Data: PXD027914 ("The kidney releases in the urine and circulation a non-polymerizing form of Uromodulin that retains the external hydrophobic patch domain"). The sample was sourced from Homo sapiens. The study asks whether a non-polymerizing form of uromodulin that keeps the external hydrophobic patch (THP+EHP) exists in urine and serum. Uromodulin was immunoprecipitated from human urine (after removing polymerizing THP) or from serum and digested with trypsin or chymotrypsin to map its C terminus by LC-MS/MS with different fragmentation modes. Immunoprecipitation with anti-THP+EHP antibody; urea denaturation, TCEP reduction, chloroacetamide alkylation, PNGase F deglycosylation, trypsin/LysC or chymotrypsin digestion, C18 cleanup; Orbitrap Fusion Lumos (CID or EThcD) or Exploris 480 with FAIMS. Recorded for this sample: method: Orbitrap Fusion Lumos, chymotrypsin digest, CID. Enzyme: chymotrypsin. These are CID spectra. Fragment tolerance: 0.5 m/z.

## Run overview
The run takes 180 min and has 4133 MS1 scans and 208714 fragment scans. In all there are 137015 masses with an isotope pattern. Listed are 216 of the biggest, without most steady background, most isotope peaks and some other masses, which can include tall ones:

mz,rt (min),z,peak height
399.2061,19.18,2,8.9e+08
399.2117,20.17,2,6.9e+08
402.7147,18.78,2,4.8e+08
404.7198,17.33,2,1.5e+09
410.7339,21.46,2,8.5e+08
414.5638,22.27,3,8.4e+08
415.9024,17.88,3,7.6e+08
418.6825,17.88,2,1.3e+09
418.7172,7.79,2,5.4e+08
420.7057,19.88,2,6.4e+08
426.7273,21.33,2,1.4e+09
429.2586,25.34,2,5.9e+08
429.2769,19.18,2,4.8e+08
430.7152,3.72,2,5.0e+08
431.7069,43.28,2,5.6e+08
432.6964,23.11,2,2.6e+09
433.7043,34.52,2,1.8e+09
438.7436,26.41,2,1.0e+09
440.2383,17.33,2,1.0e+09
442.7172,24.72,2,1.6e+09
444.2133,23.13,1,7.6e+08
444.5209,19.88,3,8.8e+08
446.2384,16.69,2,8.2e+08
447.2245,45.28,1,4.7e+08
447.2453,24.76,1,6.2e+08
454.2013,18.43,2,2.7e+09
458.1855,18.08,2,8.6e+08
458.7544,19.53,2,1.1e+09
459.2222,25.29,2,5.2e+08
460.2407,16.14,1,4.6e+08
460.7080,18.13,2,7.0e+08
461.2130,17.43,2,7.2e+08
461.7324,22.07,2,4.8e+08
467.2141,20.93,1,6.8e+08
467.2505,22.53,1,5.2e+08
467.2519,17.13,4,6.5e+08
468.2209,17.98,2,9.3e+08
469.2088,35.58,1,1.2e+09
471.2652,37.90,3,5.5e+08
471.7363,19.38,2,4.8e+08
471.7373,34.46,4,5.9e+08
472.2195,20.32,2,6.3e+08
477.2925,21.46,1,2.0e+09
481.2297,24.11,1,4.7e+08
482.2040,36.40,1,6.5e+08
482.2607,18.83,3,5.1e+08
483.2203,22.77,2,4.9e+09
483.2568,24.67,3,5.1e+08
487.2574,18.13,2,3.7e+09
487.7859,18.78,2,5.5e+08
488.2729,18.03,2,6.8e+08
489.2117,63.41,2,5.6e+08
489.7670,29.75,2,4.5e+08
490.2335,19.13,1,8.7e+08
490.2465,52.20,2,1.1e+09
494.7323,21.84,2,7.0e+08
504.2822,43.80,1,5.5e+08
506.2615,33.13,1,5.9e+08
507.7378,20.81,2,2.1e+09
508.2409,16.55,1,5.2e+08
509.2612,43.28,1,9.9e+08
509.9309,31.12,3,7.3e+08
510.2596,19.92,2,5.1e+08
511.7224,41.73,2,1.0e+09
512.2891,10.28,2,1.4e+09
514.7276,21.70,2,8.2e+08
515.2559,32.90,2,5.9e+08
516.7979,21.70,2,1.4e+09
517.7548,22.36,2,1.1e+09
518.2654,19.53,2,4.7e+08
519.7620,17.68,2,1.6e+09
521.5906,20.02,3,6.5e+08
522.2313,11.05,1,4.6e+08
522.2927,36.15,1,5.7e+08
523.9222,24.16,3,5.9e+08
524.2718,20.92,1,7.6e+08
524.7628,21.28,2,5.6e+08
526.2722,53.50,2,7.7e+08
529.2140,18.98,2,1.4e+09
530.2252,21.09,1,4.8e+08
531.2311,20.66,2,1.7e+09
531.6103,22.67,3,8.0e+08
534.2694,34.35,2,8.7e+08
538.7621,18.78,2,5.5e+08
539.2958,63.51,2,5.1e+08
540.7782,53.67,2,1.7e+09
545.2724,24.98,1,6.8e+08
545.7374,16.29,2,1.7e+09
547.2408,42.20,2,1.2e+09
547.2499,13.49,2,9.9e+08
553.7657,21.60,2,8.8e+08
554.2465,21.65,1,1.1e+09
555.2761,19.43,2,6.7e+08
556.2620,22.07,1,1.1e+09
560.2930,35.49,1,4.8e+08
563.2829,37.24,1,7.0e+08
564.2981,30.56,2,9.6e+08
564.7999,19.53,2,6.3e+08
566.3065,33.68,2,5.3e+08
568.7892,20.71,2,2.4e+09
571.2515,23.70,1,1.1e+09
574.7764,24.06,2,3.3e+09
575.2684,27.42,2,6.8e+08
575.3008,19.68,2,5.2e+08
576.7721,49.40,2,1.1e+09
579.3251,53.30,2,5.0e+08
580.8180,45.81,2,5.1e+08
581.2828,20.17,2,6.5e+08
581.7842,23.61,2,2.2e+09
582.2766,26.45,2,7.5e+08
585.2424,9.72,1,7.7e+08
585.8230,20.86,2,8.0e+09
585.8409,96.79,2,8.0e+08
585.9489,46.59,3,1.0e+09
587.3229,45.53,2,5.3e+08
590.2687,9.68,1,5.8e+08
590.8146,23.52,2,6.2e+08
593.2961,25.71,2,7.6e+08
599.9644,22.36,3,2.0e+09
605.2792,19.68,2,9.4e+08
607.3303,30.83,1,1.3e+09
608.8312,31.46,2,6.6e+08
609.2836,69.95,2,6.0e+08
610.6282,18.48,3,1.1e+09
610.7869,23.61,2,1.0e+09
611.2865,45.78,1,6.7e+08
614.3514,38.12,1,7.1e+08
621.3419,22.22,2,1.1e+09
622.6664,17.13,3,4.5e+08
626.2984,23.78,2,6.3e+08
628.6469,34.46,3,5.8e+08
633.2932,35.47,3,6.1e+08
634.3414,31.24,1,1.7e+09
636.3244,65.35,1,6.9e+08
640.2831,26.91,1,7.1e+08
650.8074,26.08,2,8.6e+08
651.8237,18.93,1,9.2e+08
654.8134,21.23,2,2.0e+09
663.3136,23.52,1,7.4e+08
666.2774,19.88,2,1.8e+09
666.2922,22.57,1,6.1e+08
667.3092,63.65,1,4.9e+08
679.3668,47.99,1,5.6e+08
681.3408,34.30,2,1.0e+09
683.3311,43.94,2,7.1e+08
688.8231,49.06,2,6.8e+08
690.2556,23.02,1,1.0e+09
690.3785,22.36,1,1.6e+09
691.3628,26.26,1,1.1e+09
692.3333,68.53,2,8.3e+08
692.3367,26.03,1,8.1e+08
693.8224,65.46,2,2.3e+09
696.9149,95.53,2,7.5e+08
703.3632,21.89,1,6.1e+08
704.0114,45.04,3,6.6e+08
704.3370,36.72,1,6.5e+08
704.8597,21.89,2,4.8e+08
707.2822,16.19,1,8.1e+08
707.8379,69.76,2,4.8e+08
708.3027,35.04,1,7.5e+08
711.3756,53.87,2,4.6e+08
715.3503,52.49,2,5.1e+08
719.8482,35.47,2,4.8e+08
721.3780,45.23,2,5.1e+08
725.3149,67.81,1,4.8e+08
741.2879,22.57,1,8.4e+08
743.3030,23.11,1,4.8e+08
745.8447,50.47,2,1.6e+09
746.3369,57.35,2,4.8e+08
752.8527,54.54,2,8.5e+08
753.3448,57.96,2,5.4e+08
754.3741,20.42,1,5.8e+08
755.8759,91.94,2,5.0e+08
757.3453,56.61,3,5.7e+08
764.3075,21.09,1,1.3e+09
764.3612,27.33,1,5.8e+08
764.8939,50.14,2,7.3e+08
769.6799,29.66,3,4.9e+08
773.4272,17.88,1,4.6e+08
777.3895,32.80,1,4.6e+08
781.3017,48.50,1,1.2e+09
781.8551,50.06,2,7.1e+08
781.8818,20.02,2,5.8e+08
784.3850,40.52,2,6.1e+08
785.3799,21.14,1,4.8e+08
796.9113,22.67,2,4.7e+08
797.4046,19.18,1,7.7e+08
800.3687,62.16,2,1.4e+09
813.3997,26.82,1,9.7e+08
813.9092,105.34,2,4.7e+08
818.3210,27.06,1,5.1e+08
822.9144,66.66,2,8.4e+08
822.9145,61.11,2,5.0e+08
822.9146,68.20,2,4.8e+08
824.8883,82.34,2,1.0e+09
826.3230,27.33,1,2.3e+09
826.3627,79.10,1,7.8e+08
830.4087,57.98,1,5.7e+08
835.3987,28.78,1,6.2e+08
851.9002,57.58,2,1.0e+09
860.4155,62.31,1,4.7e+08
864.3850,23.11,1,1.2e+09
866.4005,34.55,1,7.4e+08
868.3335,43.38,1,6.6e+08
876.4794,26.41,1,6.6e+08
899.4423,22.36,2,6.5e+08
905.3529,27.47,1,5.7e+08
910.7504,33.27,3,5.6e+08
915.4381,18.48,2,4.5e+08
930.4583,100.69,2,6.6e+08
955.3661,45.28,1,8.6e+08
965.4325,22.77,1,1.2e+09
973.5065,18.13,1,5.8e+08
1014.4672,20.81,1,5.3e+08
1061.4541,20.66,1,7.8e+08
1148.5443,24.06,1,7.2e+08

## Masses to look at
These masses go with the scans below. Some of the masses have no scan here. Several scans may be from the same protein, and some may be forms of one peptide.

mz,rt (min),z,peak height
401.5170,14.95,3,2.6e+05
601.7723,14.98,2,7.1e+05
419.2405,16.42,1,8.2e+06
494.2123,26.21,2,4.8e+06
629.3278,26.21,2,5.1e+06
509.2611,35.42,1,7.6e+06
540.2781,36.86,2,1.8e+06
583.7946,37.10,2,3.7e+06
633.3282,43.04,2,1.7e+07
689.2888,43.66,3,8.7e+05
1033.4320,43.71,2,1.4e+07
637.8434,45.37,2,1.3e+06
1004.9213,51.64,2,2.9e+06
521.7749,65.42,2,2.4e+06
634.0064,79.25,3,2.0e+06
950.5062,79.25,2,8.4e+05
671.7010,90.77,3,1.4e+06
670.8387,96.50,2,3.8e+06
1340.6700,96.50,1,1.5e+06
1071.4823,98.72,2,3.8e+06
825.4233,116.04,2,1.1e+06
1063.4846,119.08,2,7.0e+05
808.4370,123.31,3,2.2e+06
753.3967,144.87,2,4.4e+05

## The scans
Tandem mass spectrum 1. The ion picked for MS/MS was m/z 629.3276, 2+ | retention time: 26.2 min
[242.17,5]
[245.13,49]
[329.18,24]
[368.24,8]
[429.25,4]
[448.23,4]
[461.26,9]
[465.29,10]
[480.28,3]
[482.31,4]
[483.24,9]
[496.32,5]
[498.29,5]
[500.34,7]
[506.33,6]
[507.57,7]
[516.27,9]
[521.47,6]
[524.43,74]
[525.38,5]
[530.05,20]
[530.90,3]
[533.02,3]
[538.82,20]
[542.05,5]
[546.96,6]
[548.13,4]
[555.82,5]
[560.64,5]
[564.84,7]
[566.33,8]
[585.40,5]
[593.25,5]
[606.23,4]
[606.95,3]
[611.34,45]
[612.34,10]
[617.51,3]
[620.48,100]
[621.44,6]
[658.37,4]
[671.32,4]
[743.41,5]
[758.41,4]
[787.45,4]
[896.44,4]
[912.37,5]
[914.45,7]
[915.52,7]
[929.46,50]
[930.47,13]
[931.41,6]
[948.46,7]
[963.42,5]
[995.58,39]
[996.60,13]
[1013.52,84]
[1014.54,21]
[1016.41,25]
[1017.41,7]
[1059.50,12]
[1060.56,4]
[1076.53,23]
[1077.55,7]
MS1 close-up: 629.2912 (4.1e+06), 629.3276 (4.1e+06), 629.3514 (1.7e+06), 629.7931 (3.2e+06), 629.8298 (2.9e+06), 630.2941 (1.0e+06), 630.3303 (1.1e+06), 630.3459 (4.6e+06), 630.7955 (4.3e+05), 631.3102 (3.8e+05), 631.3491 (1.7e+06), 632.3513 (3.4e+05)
Putative IDs: {"ENVKEKWVPE": "near certain, 99%"}
Source protein: Cell division control protein 42 homolog (CDC42, P60953)
Labelled peaks: y2 245.13 | y4 530.05 | y4 M+1 530.90 | parent-18^2 620.48 | y5 658.37 | y6 787.45 | b7-18 896.44 | b7 914.45 | y7 915.52 | b8-18 995.58 | b8-18 M+1 996.60 | b8 1013.52

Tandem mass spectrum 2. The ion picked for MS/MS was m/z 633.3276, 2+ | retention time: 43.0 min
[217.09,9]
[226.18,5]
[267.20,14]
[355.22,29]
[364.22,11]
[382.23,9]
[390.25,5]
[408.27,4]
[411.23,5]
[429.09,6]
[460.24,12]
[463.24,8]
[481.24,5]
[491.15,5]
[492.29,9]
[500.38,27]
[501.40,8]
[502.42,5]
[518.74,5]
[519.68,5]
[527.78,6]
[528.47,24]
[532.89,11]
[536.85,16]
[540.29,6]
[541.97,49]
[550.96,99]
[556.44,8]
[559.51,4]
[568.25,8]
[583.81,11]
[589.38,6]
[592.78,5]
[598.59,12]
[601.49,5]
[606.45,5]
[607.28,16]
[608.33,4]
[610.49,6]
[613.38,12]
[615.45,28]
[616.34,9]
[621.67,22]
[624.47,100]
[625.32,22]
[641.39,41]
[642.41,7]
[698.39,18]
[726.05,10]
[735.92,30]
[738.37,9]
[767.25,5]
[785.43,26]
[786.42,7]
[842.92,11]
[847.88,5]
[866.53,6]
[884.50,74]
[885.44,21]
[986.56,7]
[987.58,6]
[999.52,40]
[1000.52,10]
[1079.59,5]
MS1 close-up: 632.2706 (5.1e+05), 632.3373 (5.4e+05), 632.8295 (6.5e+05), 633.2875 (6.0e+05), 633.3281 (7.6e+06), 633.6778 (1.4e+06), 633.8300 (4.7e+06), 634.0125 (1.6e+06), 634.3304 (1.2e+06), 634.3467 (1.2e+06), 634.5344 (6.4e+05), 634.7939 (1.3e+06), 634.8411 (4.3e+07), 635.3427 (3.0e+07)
Putative IDs: {"VSGRQIGSVDTF": "near certain, 99%"}
Source protein: Sialidase-1 (NEU1, Q99519)
Labelled peaks: b3-18 226.18 | y2 267.20 | y3-18 364.22 | b4-18 or y3 382.23 | y4-18 463.24 | y4 481.24 | a5 or b10^2 500.38 | y10^2 540.29 | b11^2 550.96 | y5 568.25 | y11^2 583.81 | y6-18 607.28 | y6-18 M+1 608.33 | a6 613.38 | parent-18^2 624.47 | y6 625.32 | b6 641.39 | b6 M+1 642.41 | b7 698.39 | y7 738.37 | b8 785.43 | b8 M+1 786.42 | b9 884.50 | b9 M+1 885.44 | b10 999.52 | b10 M+1 1000.52 | y10 1079.59

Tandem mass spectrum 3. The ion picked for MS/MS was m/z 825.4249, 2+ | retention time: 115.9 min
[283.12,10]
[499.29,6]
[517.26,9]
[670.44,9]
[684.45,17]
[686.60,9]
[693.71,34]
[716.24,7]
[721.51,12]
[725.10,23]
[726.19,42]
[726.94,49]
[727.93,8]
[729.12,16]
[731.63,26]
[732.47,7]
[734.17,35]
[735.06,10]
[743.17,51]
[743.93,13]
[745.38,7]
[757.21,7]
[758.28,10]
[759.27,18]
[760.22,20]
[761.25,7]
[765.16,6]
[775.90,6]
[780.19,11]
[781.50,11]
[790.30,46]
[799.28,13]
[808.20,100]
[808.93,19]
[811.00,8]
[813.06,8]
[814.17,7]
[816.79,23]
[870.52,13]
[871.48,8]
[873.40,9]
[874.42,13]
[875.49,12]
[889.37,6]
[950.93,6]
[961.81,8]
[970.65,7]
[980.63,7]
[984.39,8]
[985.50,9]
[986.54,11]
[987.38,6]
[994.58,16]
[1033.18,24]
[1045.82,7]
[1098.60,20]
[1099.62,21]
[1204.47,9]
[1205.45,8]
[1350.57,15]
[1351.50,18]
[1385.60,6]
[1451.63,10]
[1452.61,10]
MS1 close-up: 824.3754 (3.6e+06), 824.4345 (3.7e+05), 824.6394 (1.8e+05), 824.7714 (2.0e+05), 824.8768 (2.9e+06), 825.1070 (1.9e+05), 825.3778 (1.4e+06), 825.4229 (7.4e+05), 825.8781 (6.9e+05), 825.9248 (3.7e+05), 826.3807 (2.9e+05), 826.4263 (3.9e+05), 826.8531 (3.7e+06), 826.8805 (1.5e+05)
Putative IDs: {"STPRN[Deamidated]LSLDIGTEVF": "very likely, 95%"}
Source protein: Sialidase-1 (NEU1, Q99519)
Labelled peaks: b6 670.44 | b13^2 693.71 | y13^2 731.63 | b14^2 743.17 | b7 757.21 | y7 780.19 | b8 870.52 | b8 M+1 871.48 | y9 980.63 | b9 985.50 | b10 1098.60 | b13 1385.60

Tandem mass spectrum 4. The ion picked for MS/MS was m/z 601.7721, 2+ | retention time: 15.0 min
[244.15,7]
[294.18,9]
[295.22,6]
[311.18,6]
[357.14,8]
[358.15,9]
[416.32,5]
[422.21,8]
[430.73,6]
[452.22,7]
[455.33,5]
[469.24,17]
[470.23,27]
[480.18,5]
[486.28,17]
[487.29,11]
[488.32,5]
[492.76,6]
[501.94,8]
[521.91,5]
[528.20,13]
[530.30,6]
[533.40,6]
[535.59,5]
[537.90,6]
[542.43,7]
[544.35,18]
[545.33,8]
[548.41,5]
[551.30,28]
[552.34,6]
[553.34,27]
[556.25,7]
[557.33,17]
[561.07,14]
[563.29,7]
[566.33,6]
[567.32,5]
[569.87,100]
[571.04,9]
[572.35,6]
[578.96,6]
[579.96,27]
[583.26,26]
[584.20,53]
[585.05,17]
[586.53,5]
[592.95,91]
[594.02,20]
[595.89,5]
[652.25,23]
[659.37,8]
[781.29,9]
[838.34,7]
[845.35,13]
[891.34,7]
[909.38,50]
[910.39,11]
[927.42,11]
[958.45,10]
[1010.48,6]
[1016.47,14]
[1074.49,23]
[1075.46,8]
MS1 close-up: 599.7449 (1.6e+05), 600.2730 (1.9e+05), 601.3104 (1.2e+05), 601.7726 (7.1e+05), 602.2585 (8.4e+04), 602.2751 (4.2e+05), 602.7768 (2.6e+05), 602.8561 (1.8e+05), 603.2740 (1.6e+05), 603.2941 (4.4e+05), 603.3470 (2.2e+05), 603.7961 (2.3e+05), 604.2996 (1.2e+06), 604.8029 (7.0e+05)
Putative IDs: {"KM[Oxidation]SSSDEGAKF": "near certain, 99%"}
Source protein: Sialidase-1 (NEU1, Q99519)
Labelled peaks: y2 294.18 | y4 422.21 | y10^2 537.90 | y5 551.30 | y5 M+1 552.34 | parent-18^2 592.95 | b6 652.25 | b7 781.29 | b8 838.34 | b9-18 891.34 | b9 909.38 | y9 927.42 | y10 1074.49 | y10 M+1 1075.46

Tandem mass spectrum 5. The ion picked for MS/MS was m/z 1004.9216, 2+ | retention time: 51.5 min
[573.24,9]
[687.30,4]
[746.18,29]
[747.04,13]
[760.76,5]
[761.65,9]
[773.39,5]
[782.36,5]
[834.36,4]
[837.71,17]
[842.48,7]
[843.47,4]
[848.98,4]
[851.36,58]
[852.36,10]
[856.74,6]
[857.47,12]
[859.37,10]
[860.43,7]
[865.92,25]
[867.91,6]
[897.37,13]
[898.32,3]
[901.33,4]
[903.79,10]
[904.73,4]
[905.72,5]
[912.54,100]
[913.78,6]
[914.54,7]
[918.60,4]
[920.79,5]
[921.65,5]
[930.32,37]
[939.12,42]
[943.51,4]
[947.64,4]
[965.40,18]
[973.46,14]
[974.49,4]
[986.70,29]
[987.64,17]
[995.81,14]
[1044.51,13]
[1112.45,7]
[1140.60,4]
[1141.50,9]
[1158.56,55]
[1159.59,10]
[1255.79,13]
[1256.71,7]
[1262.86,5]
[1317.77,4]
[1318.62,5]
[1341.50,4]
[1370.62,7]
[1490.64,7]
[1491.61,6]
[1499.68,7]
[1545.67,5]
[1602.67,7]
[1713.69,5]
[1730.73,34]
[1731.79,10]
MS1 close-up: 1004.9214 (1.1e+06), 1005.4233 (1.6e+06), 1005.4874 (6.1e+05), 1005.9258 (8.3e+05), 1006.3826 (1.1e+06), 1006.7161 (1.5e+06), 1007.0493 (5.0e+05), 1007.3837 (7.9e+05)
Putative IDs: {"GQPKQENDFNPDECQPY": "near certain, 99%"}
Source protein: Sialidase-1 (NEU1, Q99519)
Labelled peaks: b7 782.36 | y7-17 834.36 | y7 851.36 | y7 M+1 852.36 | b15^2 865.92 | b8 897.37 | b8 M+1 898.32 | y15^2 912.54 | y8 965.40 | parent-18^2 995.81 | b9 1044.51 | y9 1112.45 | b10-18 1140.60 | b10-17 1141.50 | b10 1158.56 | b10 M+1 1159.59 | b11 1255.79 | b11 M+1 1256.71 | y11 1341.50 | b12 1370.62 | b13 1499.68 | b14 1602.67 | b15-17 1713.69 | b15 1730.73 | b15 M+1 1731.79

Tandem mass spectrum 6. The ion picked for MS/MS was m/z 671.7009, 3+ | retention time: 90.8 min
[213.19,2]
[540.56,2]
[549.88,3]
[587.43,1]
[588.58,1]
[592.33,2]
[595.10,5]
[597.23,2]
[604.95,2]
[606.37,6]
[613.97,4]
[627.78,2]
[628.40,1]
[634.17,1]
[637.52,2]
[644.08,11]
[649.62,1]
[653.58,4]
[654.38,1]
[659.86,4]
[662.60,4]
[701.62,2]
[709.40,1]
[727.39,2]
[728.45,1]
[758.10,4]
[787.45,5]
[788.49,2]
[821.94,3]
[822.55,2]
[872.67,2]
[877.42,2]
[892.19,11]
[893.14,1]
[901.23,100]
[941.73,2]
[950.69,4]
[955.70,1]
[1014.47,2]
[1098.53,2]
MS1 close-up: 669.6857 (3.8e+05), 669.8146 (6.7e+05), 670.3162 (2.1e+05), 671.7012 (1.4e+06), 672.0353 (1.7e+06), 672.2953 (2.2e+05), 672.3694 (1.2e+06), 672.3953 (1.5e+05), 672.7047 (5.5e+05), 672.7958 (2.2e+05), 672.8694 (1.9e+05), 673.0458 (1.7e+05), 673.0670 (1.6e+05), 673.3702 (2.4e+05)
Putative IDs: {"LVGTQIDLRDDPSTIEKL": "near certain, 99%"}
Source protein: Cell division control protein 42 homolog (CDC42, P60953)
Labelled peaks: b11^2 613.97 | y11^2 644.08 | b12-18^2 653.58 | b12^2 662.60 | y12^2 701.62 | b7 727.39 | b7 M+1 728.45 | y13^2 758.10 | y7 787.45 | y7 M+1 788.49 | y14^2 821.94 | y15^2 872.67 | b16^2 877.42 | y16-18^2 892.19 | y16^2 901.23 | y17^2 950.69

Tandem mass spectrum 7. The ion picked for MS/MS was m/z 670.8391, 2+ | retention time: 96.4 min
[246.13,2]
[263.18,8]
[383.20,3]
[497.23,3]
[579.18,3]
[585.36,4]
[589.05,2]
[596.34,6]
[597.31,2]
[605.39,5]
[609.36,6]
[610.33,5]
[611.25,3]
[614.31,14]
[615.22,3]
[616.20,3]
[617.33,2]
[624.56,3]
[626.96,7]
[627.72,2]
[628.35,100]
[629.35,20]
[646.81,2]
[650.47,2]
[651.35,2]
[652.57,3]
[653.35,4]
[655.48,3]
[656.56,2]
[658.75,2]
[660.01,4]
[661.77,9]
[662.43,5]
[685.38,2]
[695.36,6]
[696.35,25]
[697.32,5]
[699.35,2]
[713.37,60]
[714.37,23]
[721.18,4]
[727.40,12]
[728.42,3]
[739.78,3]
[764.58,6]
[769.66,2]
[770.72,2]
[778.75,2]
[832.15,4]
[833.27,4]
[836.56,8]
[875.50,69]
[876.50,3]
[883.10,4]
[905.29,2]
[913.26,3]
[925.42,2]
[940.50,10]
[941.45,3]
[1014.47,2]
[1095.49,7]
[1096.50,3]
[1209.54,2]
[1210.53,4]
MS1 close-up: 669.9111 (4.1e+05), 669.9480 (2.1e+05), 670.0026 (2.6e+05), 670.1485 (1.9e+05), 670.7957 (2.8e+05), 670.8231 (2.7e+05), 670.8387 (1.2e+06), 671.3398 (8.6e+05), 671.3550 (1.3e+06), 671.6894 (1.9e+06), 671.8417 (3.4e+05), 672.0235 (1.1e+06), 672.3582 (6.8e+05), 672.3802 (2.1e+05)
Putative IDs: {"IVNDGDVPDGLNL": "near certain, 99%"}
Source protein: Sialidase-1 (NEU1, Q99519)
Labelled peaks: y2 246.13 | b6-18 596.34 | b6 614.31 | b6 M+1 615.22 | y6 628.35 | y6 M+1 629.35 | parent-18^2 661.77 | a7 685.38 | b7-18 695.36 | b7-17 696.35 | b7-17 M+1 697.32 | b7 713.37 | b7 M+1 714.37 | y7 727.40 | y7 M+1 728.42 | b9 925.42 | y10 1014.47 | b11 1095.49 | b11 M+1 1096.50 | y12-17 1210.53

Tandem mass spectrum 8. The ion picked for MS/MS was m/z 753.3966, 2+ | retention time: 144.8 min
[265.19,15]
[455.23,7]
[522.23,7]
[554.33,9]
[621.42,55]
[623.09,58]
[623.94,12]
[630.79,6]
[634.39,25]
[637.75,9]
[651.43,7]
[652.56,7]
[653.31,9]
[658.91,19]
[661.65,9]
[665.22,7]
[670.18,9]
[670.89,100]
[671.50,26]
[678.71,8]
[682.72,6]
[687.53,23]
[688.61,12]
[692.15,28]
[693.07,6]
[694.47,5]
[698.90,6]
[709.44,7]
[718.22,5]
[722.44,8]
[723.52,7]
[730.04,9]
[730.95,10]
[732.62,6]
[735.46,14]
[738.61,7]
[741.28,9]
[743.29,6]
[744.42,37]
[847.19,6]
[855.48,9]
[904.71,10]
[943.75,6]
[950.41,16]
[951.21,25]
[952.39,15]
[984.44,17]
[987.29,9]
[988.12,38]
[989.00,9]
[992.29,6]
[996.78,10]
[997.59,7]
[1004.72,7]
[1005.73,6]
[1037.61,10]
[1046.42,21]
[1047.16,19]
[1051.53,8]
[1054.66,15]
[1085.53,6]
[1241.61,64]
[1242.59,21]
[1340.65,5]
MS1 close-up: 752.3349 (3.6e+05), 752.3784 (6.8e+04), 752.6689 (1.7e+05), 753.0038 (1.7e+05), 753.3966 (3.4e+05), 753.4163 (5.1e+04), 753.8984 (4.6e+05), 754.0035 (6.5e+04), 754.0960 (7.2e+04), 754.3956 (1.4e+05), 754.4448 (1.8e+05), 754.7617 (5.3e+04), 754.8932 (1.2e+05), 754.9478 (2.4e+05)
Putative IDs: {"NLGAVVSDVETGVVF": "near certain, 99%"}
Source protein: Sialidase-1 (NEU1, Q99519)
Labelled peaks: y2 265.19 | b5 455.23 | y5 522.23 | b6 554.33 | y6 651.43 | parent-18^2 744.42 | b9 855.48 | b10 984.44 | y10 1051.53 | b11 1085.53 | b13 1241.61 | b13 M+1 1242.59 | b14 1340.65

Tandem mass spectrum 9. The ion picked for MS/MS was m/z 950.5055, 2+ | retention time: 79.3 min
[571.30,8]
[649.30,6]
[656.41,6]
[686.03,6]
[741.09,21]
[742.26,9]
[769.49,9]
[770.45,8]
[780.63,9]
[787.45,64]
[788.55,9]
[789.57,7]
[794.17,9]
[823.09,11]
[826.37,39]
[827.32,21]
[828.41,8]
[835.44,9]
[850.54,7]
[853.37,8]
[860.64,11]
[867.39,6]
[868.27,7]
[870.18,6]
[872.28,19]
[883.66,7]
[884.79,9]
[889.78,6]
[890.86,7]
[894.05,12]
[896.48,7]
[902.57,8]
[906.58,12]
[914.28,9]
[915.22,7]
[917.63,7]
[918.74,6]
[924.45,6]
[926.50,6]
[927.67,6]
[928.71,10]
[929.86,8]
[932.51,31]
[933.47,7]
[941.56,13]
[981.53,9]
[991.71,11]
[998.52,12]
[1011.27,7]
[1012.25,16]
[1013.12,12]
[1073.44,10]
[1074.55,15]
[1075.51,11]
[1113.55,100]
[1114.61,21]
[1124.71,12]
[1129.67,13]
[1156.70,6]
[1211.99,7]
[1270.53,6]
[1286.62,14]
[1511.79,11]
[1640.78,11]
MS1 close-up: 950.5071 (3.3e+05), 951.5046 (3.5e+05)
Putative IDs: {"VGTQIDLRDDPSTIEKL": "near certain, 99%"}
Source protein: Cell division control protein 42 homolog (CDC42, P60953)
Labelled peaks: b12^2 649.30 | y7-18 769.49 | y7 787.45 | y7 M+1 788.55 | y8 902.57 | parent-18^2 941.56 | b9-17 981.53 | b9 998.52 | b10 1113.55 | b10 M+1 1114.61 | y10-17 1156.70 | y11 1286.62 | b14 1511.79 | b15 1640.78

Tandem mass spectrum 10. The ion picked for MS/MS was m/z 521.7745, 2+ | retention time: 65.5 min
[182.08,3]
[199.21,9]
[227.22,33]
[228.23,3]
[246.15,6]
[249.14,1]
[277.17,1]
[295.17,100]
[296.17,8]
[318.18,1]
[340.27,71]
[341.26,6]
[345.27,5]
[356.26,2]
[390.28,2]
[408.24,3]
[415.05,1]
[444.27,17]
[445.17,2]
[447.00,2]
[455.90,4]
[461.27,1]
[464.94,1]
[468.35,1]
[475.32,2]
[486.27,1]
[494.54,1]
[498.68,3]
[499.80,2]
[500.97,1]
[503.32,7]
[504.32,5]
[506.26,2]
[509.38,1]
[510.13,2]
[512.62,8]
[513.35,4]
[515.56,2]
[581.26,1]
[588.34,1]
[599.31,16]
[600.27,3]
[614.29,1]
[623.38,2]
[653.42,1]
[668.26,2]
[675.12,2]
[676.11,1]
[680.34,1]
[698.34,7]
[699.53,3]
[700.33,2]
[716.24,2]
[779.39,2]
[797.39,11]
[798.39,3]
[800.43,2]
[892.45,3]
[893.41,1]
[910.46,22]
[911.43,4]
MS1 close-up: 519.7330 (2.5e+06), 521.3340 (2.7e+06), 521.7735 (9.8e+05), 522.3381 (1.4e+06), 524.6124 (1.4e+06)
Putative IDs: {"ELPDGSVVIN": "near certain, 99%"}
Source protein: Sialidase-1 (NEU1, Q99519)
Labelled peaks: y2 246.15 | b3 340.27 | y3 345.27 | y4 444.27 | y4 M+1 445.17 | parent-18^2 512.62 | b6 599.31 | b6 M+1 600.27 | b7 698.34 | b7 M+1 699.53 | b8 797.39 | b8 M+1 798.39 | y8 800.43 | b9-18 892.45 | b9-18 M+1 893.41 | b9 910.46 | b9 M+1 911.43

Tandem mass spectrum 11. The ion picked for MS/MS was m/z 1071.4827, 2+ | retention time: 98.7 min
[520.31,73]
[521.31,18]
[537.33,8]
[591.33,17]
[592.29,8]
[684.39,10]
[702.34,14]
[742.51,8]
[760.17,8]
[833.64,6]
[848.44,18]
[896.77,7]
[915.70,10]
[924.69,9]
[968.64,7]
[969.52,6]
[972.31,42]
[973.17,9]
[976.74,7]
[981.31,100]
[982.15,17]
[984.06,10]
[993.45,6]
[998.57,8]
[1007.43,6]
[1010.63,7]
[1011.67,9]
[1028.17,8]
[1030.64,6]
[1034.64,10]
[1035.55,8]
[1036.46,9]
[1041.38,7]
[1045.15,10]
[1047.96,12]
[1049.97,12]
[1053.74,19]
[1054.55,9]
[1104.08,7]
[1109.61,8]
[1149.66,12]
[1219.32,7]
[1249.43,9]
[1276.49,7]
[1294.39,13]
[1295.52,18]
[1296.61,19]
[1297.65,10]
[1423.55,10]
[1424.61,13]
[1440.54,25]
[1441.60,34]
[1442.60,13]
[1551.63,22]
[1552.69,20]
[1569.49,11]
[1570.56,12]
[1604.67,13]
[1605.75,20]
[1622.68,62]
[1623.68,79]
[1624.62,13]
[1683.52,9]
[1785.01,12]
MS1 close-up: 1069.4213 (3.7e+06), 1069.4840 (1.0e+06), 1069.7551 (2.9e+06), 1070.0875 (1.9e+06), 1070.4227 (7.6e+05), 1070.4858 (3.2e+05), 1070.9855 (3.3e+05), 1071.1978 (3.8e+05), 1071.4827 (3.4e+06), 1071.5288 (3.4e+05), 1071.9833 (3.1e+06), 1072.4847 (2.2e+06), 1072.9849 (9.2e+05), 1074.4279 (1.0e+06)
Putative IDs: {"SSLATLEGSM[Oxidation]DGEEQAPQLY": "very likely, 90%"}
Source protein: Sialidase-1 (NEU1, Q99519)
Labelled peaks: y4 520.31 | y4 M+1 521.31 | y5 591.33 | y5 M+1 592.29 | b7-18 684.39 | b7 702.34 | y7 848.44 | b10 993.45 | b13-18 1276.49 | y11 1296.61 | y11 M+1 1297.65 | b14 1423.55 | y13 1440.54 | b15 1551.63 | b15 M+1 1552.69 | y14 1569.49 | y14 M+1 1570.56 | b16-18 1604.67 | b16-17 1605.75 | b16 1622.68

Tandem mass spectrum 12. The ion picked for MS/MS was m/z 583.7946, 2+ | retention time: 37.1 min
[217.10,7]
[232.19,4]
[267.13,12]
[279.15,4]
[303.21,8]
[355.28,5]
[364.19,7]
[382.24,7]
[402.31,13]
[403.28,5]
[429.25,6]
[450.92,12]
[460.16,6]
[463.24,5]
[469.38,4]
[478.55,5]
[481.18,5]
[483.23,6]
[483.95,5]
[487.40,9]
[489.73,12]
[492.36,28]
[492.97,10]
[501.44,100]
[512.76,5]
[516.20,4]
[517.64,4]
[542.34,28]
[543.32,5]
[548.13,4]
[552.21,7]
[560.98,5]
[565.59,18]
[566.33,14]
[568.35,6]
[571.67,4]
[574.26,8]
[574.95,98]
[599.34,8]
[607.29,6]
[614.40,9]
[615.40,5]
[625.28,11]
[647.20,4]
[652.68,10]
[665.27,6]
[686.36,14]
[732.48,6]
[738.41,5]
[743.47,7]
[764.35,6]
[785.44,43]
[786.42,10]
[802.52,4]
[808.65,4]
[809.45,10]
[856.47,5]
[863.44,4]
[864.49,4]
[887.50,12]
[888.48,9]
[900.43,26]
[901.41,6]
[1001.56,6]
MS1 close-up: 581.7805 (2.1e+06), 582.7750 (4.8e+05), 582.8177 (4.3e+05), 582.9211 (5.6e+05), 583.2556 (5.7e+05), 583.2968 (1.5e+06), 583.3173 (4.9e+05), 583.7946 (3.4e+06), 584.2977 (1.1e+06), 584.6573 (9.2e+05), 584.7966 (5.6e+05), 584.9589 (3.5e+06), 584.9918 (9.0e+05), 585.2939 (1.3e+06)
Against scan 2, the neutral mass is about 99.07 Da lighter. Shared peaks include scan 2's y2, y4, y5, y6 and y7. Shifted by that mass: scan 2's b6 to 542.34 (b5 here), b7 to 599.34 (b6 here), b8 to 686.36 (b7 here), b9 to 785.44 (b8 here), b10 to 900.43 (b9 here).
Putative IDs: {"SGRQIGSVDTF": "near certain, 99%"}
Source protein: Sialidase-1 (NEU1, Q99519)
Labelled peaks: y2 267.13 | y3-18 364.19 | y3 382.24 | b4 429.25 | b9^2 450.92 | y4-18 463.24 | y4 481.18 | b10^2 501.44 | b5 542.34 | b5 M+1 543.32 | y5 568.35 | parent-18^2 574.95 | b6 599.34 | y6-18 607.29 | y6 625.28 | b7 686.36 | y7 738.41 | b8 785.44 | b8 M+1 786.42 | b9 900.43 | b9 M+1 901.41 | b10 1001.56

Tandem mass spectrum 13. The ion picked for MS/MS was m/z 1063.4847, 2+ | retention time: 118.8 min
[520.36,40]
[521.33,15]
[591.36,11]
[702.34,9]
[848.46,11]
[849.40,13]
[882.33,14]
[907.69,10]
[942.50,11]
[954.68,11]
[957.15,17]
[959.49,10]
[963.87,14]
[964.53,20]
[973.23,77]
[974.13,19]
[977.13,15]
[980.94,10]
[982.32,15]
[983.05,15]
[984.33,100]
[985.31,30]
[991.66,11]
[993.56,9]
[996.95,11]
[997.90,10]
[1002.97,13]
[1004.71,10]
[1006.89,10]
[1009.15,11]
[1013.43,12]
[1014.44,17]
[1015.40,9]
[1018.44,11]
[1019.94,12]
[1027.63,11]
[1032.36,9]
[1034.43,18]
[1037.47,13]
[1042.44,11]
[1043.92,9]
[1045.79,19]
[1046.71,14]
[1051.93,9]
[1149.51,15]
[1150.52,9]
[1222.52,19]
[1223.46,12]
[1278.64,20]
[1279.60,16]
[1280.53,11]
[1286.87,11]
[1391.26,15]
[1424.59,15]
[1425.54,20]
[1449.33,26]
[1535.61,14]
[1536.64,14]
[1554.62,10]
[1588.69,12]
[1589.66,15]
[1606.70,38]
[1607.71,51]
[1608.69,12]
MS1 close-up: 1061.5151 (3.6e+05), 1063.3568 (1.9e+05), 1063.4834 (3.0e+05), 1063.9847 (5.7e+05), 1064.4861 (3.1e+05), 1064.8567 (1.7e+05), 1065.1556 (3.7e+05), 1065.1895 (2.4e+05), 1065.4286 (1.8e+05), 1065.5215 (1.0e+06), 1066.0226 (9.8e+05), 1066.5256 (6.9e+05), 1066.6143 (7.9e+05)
Relative to scan 11, the neutral mass is about 16.00 Da lighter. Shared peaks include that scan's b7, y4, y5 and y7. Shifted by that mass: that scan's b15 to 1535.61, b16 to 1606.70, y11 to 1280.53, y13 to 1424.59.
Putative IDs: {"SSLATLEGSMDGEEQAPQLY": "very likely, 90%"}
Source protein: Sialidase-1 (NEU1, Q99519)
Labelled peaks: y4 520.36 | y4 M+1 521.33 | y5 591.36 | b7 702.34 | y7 848.46 | b10-18 or y8-18 959.49 | y9 1034.43 | y10 or b12 1149.51 | b13 1278.64 | b13 M+1 1279.60 | y11 1280.53 | y13 1424.59 | b15 1535.61 | b16-18 1588.69 | b16-17 1589.66 | b16 1606.70

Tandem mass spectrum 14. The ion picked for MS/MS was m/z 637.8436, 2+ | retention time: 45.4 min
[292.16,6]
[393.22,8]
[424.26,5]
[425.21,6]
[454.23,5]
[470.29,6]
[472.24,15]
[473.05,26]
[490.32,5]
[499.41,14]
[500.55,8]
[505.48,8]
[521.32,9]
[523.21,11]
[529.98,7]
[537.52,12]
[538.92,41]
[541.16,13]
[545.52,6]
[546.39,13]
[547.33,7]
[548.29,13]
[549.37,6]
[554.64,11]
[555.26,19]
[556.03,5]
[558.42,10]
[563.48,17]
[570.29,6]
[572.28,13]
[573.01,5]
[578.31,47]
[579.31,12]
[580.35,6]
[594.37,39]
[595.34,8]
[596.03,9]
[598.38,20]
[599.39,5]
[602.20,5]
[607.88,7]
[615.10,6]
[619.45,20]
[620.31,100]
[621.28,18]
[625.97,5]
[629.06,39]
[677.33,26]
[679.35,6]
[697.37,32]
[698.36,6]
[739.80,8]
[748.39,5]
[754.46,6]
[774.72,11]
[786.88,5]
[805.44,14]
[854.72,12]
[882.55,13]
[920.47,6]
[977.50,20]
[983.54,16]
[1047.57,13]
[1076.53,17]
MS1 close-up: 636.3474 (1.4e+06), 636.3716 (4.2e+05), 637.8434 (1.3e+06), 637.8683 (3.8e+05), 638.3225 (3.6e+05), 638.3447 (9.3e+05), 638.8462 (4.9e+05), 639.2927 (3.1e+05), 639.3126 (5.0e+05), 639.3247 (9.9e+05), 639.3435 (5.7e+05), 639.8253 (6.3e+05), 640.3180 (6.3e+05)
Putative IDs: {"VVVGDGAVGKTC[Carbamidomethyl]L": "near certain, 99%"}
Source protein: Cell division control protein 42 homolog (CDC42, P60953) (or a close relative)
Labelled peaks: y2 292.16 | y3 393.22 | b5 470.29 | y4 521.32 | y11^2 538.92 | a7 570.29 | b12^2 572.28 | y5 578.31 | y5 M+1 579.31 | b7 598.38 | b7 M+1 599.39 | parent-18^2 629.06 | y6 677.33 | b8-18 679.35 | b8 697.37 | b8 M+1 698.36 | y7 748.39 | b9 754.46 | y8 805.44 | b10 882.55 | y9 920.47 | y10 977.50 | b11 983.54 | y11 1076.53

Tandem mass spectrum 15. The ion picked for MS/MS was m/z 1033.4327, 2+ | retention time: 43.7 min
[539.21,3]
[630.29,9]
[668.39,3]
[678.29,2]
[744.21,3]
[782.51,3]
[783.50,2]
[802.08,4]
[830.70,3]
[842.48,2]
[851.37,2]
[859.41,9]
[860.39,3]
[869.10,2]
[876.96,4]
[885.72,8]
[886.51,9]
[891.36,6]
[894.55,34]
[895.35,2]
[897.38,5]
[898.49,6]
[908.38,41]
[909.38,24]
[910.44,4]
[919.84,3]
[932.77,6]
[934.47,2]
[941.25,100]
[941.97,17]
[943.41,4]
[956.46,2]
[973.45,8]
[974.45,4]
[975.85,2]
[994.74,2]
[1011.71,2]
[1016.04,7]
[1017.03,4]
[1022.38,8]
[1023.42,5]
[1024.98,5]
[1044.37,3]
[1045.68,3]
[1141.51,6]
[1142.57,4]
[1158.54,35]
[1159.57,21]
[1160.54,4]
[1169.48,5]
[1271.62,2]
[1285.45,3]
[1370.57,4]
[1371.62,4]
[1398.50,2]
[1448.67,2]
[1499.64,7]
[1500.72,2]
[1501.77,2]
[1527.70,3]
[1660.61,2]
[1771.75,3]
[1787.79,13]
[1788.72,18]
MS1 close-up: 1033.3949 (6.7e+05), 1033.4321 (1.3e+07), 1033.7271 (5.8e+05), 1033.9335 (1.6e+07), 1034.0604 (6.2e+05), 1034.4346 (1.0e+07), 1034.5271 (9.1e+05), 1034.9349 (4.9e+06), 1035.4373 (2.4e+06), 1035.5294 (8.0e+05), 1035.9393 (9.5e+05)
Against scan 5, this peptide measures about 57.02 Da heavier. The peaks in common include that scan's b7, b8, b9, b10, b12 and b13. Shifted by that mass, divided by the ion's charge: scan 5's b15 to 1787.79, b15^2 to 894.55, y7 to 908.38, y8 to 1022.38, y9 to 1169.48.
Putative IDs: {"GQPKQENDFNPDEC[Carbamidomethyl]QPY": "near certain, 99%"}
Source protein: Sialidase-1 (NEU1, Q99519)
Labelled peaks: b5 539.21 | b6 668.39 | y5-18 678.29 | b7 782.51 | y7-17 891.36 | b15^2 894.55 | b8 897.38 | y7 908.38 | y7 M+1 909.38 | y15^2 941.25 | y8 1022.38 | y8 M+1 1023.42 | b9 1044.37 | b10-17 1141.51 | b10-17 M+1 1142.57 | b10 1158.54 | b10 M+1 1159.57 | y9 1169.48 | b12 1370.57 | b12 M+1 1371.62 | y11 1398.50 | b13 1499.64 | b13 M+1 1500.72 | y12 1527.70 | b15 1787.79

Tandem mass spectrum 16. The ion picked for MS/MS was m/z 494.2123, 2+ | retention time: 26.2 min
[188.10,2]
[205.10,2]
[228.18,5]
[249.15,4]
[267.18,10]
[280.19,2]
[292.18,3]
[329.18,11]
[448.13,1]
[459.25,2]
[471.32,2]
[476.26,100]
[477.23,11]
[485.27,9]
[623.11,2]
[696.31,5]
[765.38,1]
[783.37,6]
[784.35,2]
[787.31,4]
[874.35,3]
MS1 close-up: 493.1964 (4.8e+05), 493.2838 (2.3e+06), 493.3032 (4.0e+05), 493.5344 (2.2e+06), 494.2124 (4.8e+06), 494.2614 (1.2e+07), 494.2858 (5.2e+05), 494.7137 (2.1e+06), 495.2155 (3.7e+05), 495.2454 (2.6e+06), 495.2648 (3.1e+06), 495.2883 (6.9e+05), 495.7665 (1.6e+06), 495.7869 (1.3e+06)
Putative IDs: {"LSDDHGASW": "very likely, 90%"}
Source protein: Sialidase-1 (NEU1, Q99519)
Labelled peaks: y1-17 188.10 | y1 205.10 | y2 292.18 | parent-18^2 485.27 | b7 696.31 | b8-18 765.38 | b8 783.37 | b8 M+1 784.35 | y7 787.31 | y8 874.35

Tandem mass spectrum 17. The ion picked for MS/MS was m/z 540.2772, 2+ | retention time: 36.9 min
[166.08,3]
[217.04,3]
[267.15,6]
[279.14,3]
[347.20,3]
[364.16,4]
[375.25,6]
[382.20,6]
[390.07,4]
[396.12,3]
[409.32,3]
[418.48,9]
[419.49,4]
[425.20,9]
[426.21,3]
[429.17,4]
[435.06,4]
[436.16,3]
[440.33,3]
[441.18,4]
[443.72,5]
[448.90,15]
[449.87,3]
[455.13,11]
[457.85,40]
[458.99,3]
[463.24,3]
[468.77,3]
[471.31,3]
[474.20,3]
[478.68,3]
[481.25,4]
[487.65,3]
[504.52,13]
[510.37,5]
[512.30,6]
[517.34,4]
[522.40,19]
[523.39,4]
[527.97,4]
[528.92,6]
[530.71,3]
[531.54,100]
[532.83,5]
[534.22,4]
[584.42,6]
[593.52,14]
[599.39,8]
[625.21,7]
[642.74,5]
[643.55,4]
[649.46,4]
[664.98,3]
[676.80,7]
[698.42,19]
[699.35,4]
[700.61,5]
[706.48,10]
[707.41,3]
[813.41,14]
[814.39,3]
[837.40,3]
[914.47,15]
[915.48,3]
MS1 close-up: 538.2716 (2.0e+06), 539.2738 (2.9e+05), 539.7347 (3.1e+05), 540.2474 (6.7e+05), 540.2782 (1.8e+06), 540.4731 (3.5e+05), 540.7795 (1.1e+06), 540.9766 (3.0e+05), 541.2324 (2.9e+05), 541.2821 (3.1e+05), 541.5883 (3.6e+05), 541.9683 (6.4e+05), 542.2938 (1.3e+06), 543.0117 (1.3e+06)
Relative to scan 12, this peptide measures about 87.03 Da lighter. The peaks in common include scan 12's y2, y3, y4 and y6. Shifted by that mass: scan 12's b5 to 455.13 (b4 here), b6 to 512.30 (b5 here), b7 to 599.39 (b6 here), b8 to 698.42 (b7 here), b9 to 813.41 (b8 here).
Putative IDs: {"GRQIGSVDTF": "near certain, 99%"}
Source protein: Sialidase-1 (NEU1, Q99519)
Labelled peaks: y1 166.08 | y2 267.15 | y3-18 364.16 | y3 382.20 | b9-18^2 448.90 | b4 455.13 | b9^2 457.85 | y4-18 463.24 | y4 481.25 | b5 512.30 | parent-18^2 531.54 | b6 599.39 | y6 625.21 | b7 698.42 | b7 M+1 699.35 | b8 813.41 | b8 M+1 814.39 | b9 914.47 | b9 M+1 915.48

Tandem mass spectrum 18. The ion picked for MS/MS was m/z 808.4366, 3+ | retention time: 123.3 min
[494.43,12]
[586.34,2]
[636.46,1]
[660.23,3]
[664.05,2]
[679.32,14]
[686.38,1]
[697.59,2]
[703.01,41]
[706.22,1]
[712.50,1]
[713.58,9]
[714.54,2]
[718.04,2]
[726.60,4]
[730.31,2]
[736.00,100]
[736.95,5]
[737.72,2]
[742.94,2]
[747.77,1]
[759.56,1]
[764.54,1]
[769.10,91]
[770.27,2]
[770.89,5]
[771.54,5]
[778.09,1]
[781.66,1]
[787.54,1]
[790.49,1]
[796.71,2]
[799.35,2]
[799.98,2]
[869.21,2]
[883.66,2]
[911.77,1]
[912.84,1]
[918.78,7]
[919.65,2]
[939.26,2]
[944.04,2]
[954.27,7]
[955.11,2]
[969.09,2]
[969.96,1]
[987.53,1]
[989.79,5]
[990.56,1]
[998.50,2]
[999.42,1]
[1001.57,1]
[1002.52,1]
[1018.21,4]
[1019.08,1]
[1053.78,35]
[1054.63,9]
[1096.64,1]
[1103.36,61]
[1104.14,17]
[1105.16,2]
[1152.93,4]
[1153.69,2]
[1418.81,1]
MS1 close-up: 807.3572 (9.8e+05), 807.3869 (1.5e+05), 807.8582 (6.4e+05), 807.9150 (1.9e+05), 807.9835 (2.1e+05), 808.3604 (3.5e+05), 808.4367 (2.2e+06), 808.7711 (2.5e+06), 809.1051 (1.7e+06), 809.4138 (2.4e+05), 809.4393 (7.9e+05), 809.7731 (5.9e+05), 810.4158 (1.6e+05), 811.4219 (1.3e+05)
Putative IDs: {"RPRDVTFDPELVDPVVAAGAVVT": "near certain, 99%"}
Source protein: Sialidase-1 (NEU1, Q99519)
Labelled peaks: b8^2 494.43 | b11^2 664.05 | b19^3 679.32 | b20^3 703.01 | b12^2 713.58 | b21^3 736.00 | b22^3 769.10 | b13^2 770.89 | b15^2 869.21 | b16^2 918.78 | b17^2 954.27 | b18^2 989.79 | b19^2 1018.21 | b20^2 1053.78 | b21^2 1103.36 | b22^2 1152.93

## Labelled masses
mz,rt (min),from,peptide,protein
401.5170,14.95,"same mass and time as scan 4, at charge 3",KM[Oxidation]SSSDEGAKF,NEU1
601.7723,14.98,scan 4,KM[Oxidation]SSSDEGAKF,NEU1
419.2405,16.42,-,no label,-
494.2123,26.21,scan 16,LSDDHGASW,NEU1
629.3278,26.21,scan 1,ENVKEKWVPE,CDC42
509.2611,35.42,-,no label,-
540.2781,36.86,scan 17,GRQIGSVDTF,NEU1
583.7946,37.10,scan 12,SGRQIGSVDTF,NEU1
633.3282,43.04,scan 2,VSGRQIGSVDTF,NEU1
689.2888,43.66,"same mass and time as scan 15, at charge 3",GQPKQENDFNPDEC[Carbamidomethyl]QPY,NEU1
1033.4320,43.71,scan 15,GQPKQENDFNPDEC[Carbamidomethyl]QPY,NEU1
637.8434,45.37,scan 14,VVVGDGAVGKTC[Carbamidomethyl]L,CDC42 (or a close relative)
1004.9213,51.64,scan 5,GQPKQENDFNPDECQPY,NEU1
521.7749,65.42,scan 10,ELPDGSVVIN,NEU1
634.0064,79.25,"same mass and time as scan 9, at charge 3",VGTQIDLRDDPSTIEKL,CDC42
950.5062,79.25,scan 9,VGTQIDLRDDPSTIEKL,CDC42
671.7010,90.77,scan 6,LVGTQIDLRDDPSTIEKL,CDC42
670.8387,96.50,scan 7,IVNDGDVPDGLNL,NEU1
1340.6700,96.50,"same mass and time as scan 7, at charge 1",IVNDGDVPDGLNL,NEU1
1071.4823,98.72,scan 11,SSLATLEGSM[Oxidation]DGEEQAPQLY,NEU1
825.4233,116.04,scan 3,STPRN[Deamidated]LSLDIGTEVF,NEU1
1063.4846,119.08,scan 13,SSLATLEGSMDGEEQAPQLY,NEU1
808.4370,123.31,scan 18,RPRDVTFDPELVDPVVAAGAVVT,NEU1
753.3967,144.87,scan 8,NLGAVVSDVETGVVF,NEU1

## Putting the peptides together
- Scans 1, 6, 9 and 14: 4 peptides of Cell division control protein 42 homolog (CDC42, P60953). These scans cover residues 7-19, 91-100 and 112-129 of its 191 residues. 1 of the peptides could also come from a close relative.
- Scans 2, 3, 4, 5, 7, 8, 10, 11, 12, 13, 15, 16, 17 and 18: 12 peptides of Sialidase-1 (NEU1, Q99519). These scans cover residues 66-77, 98-108, 127-152, 182-196, 232-240, 252-278, 303-325 and 371-390 of its 415 residues.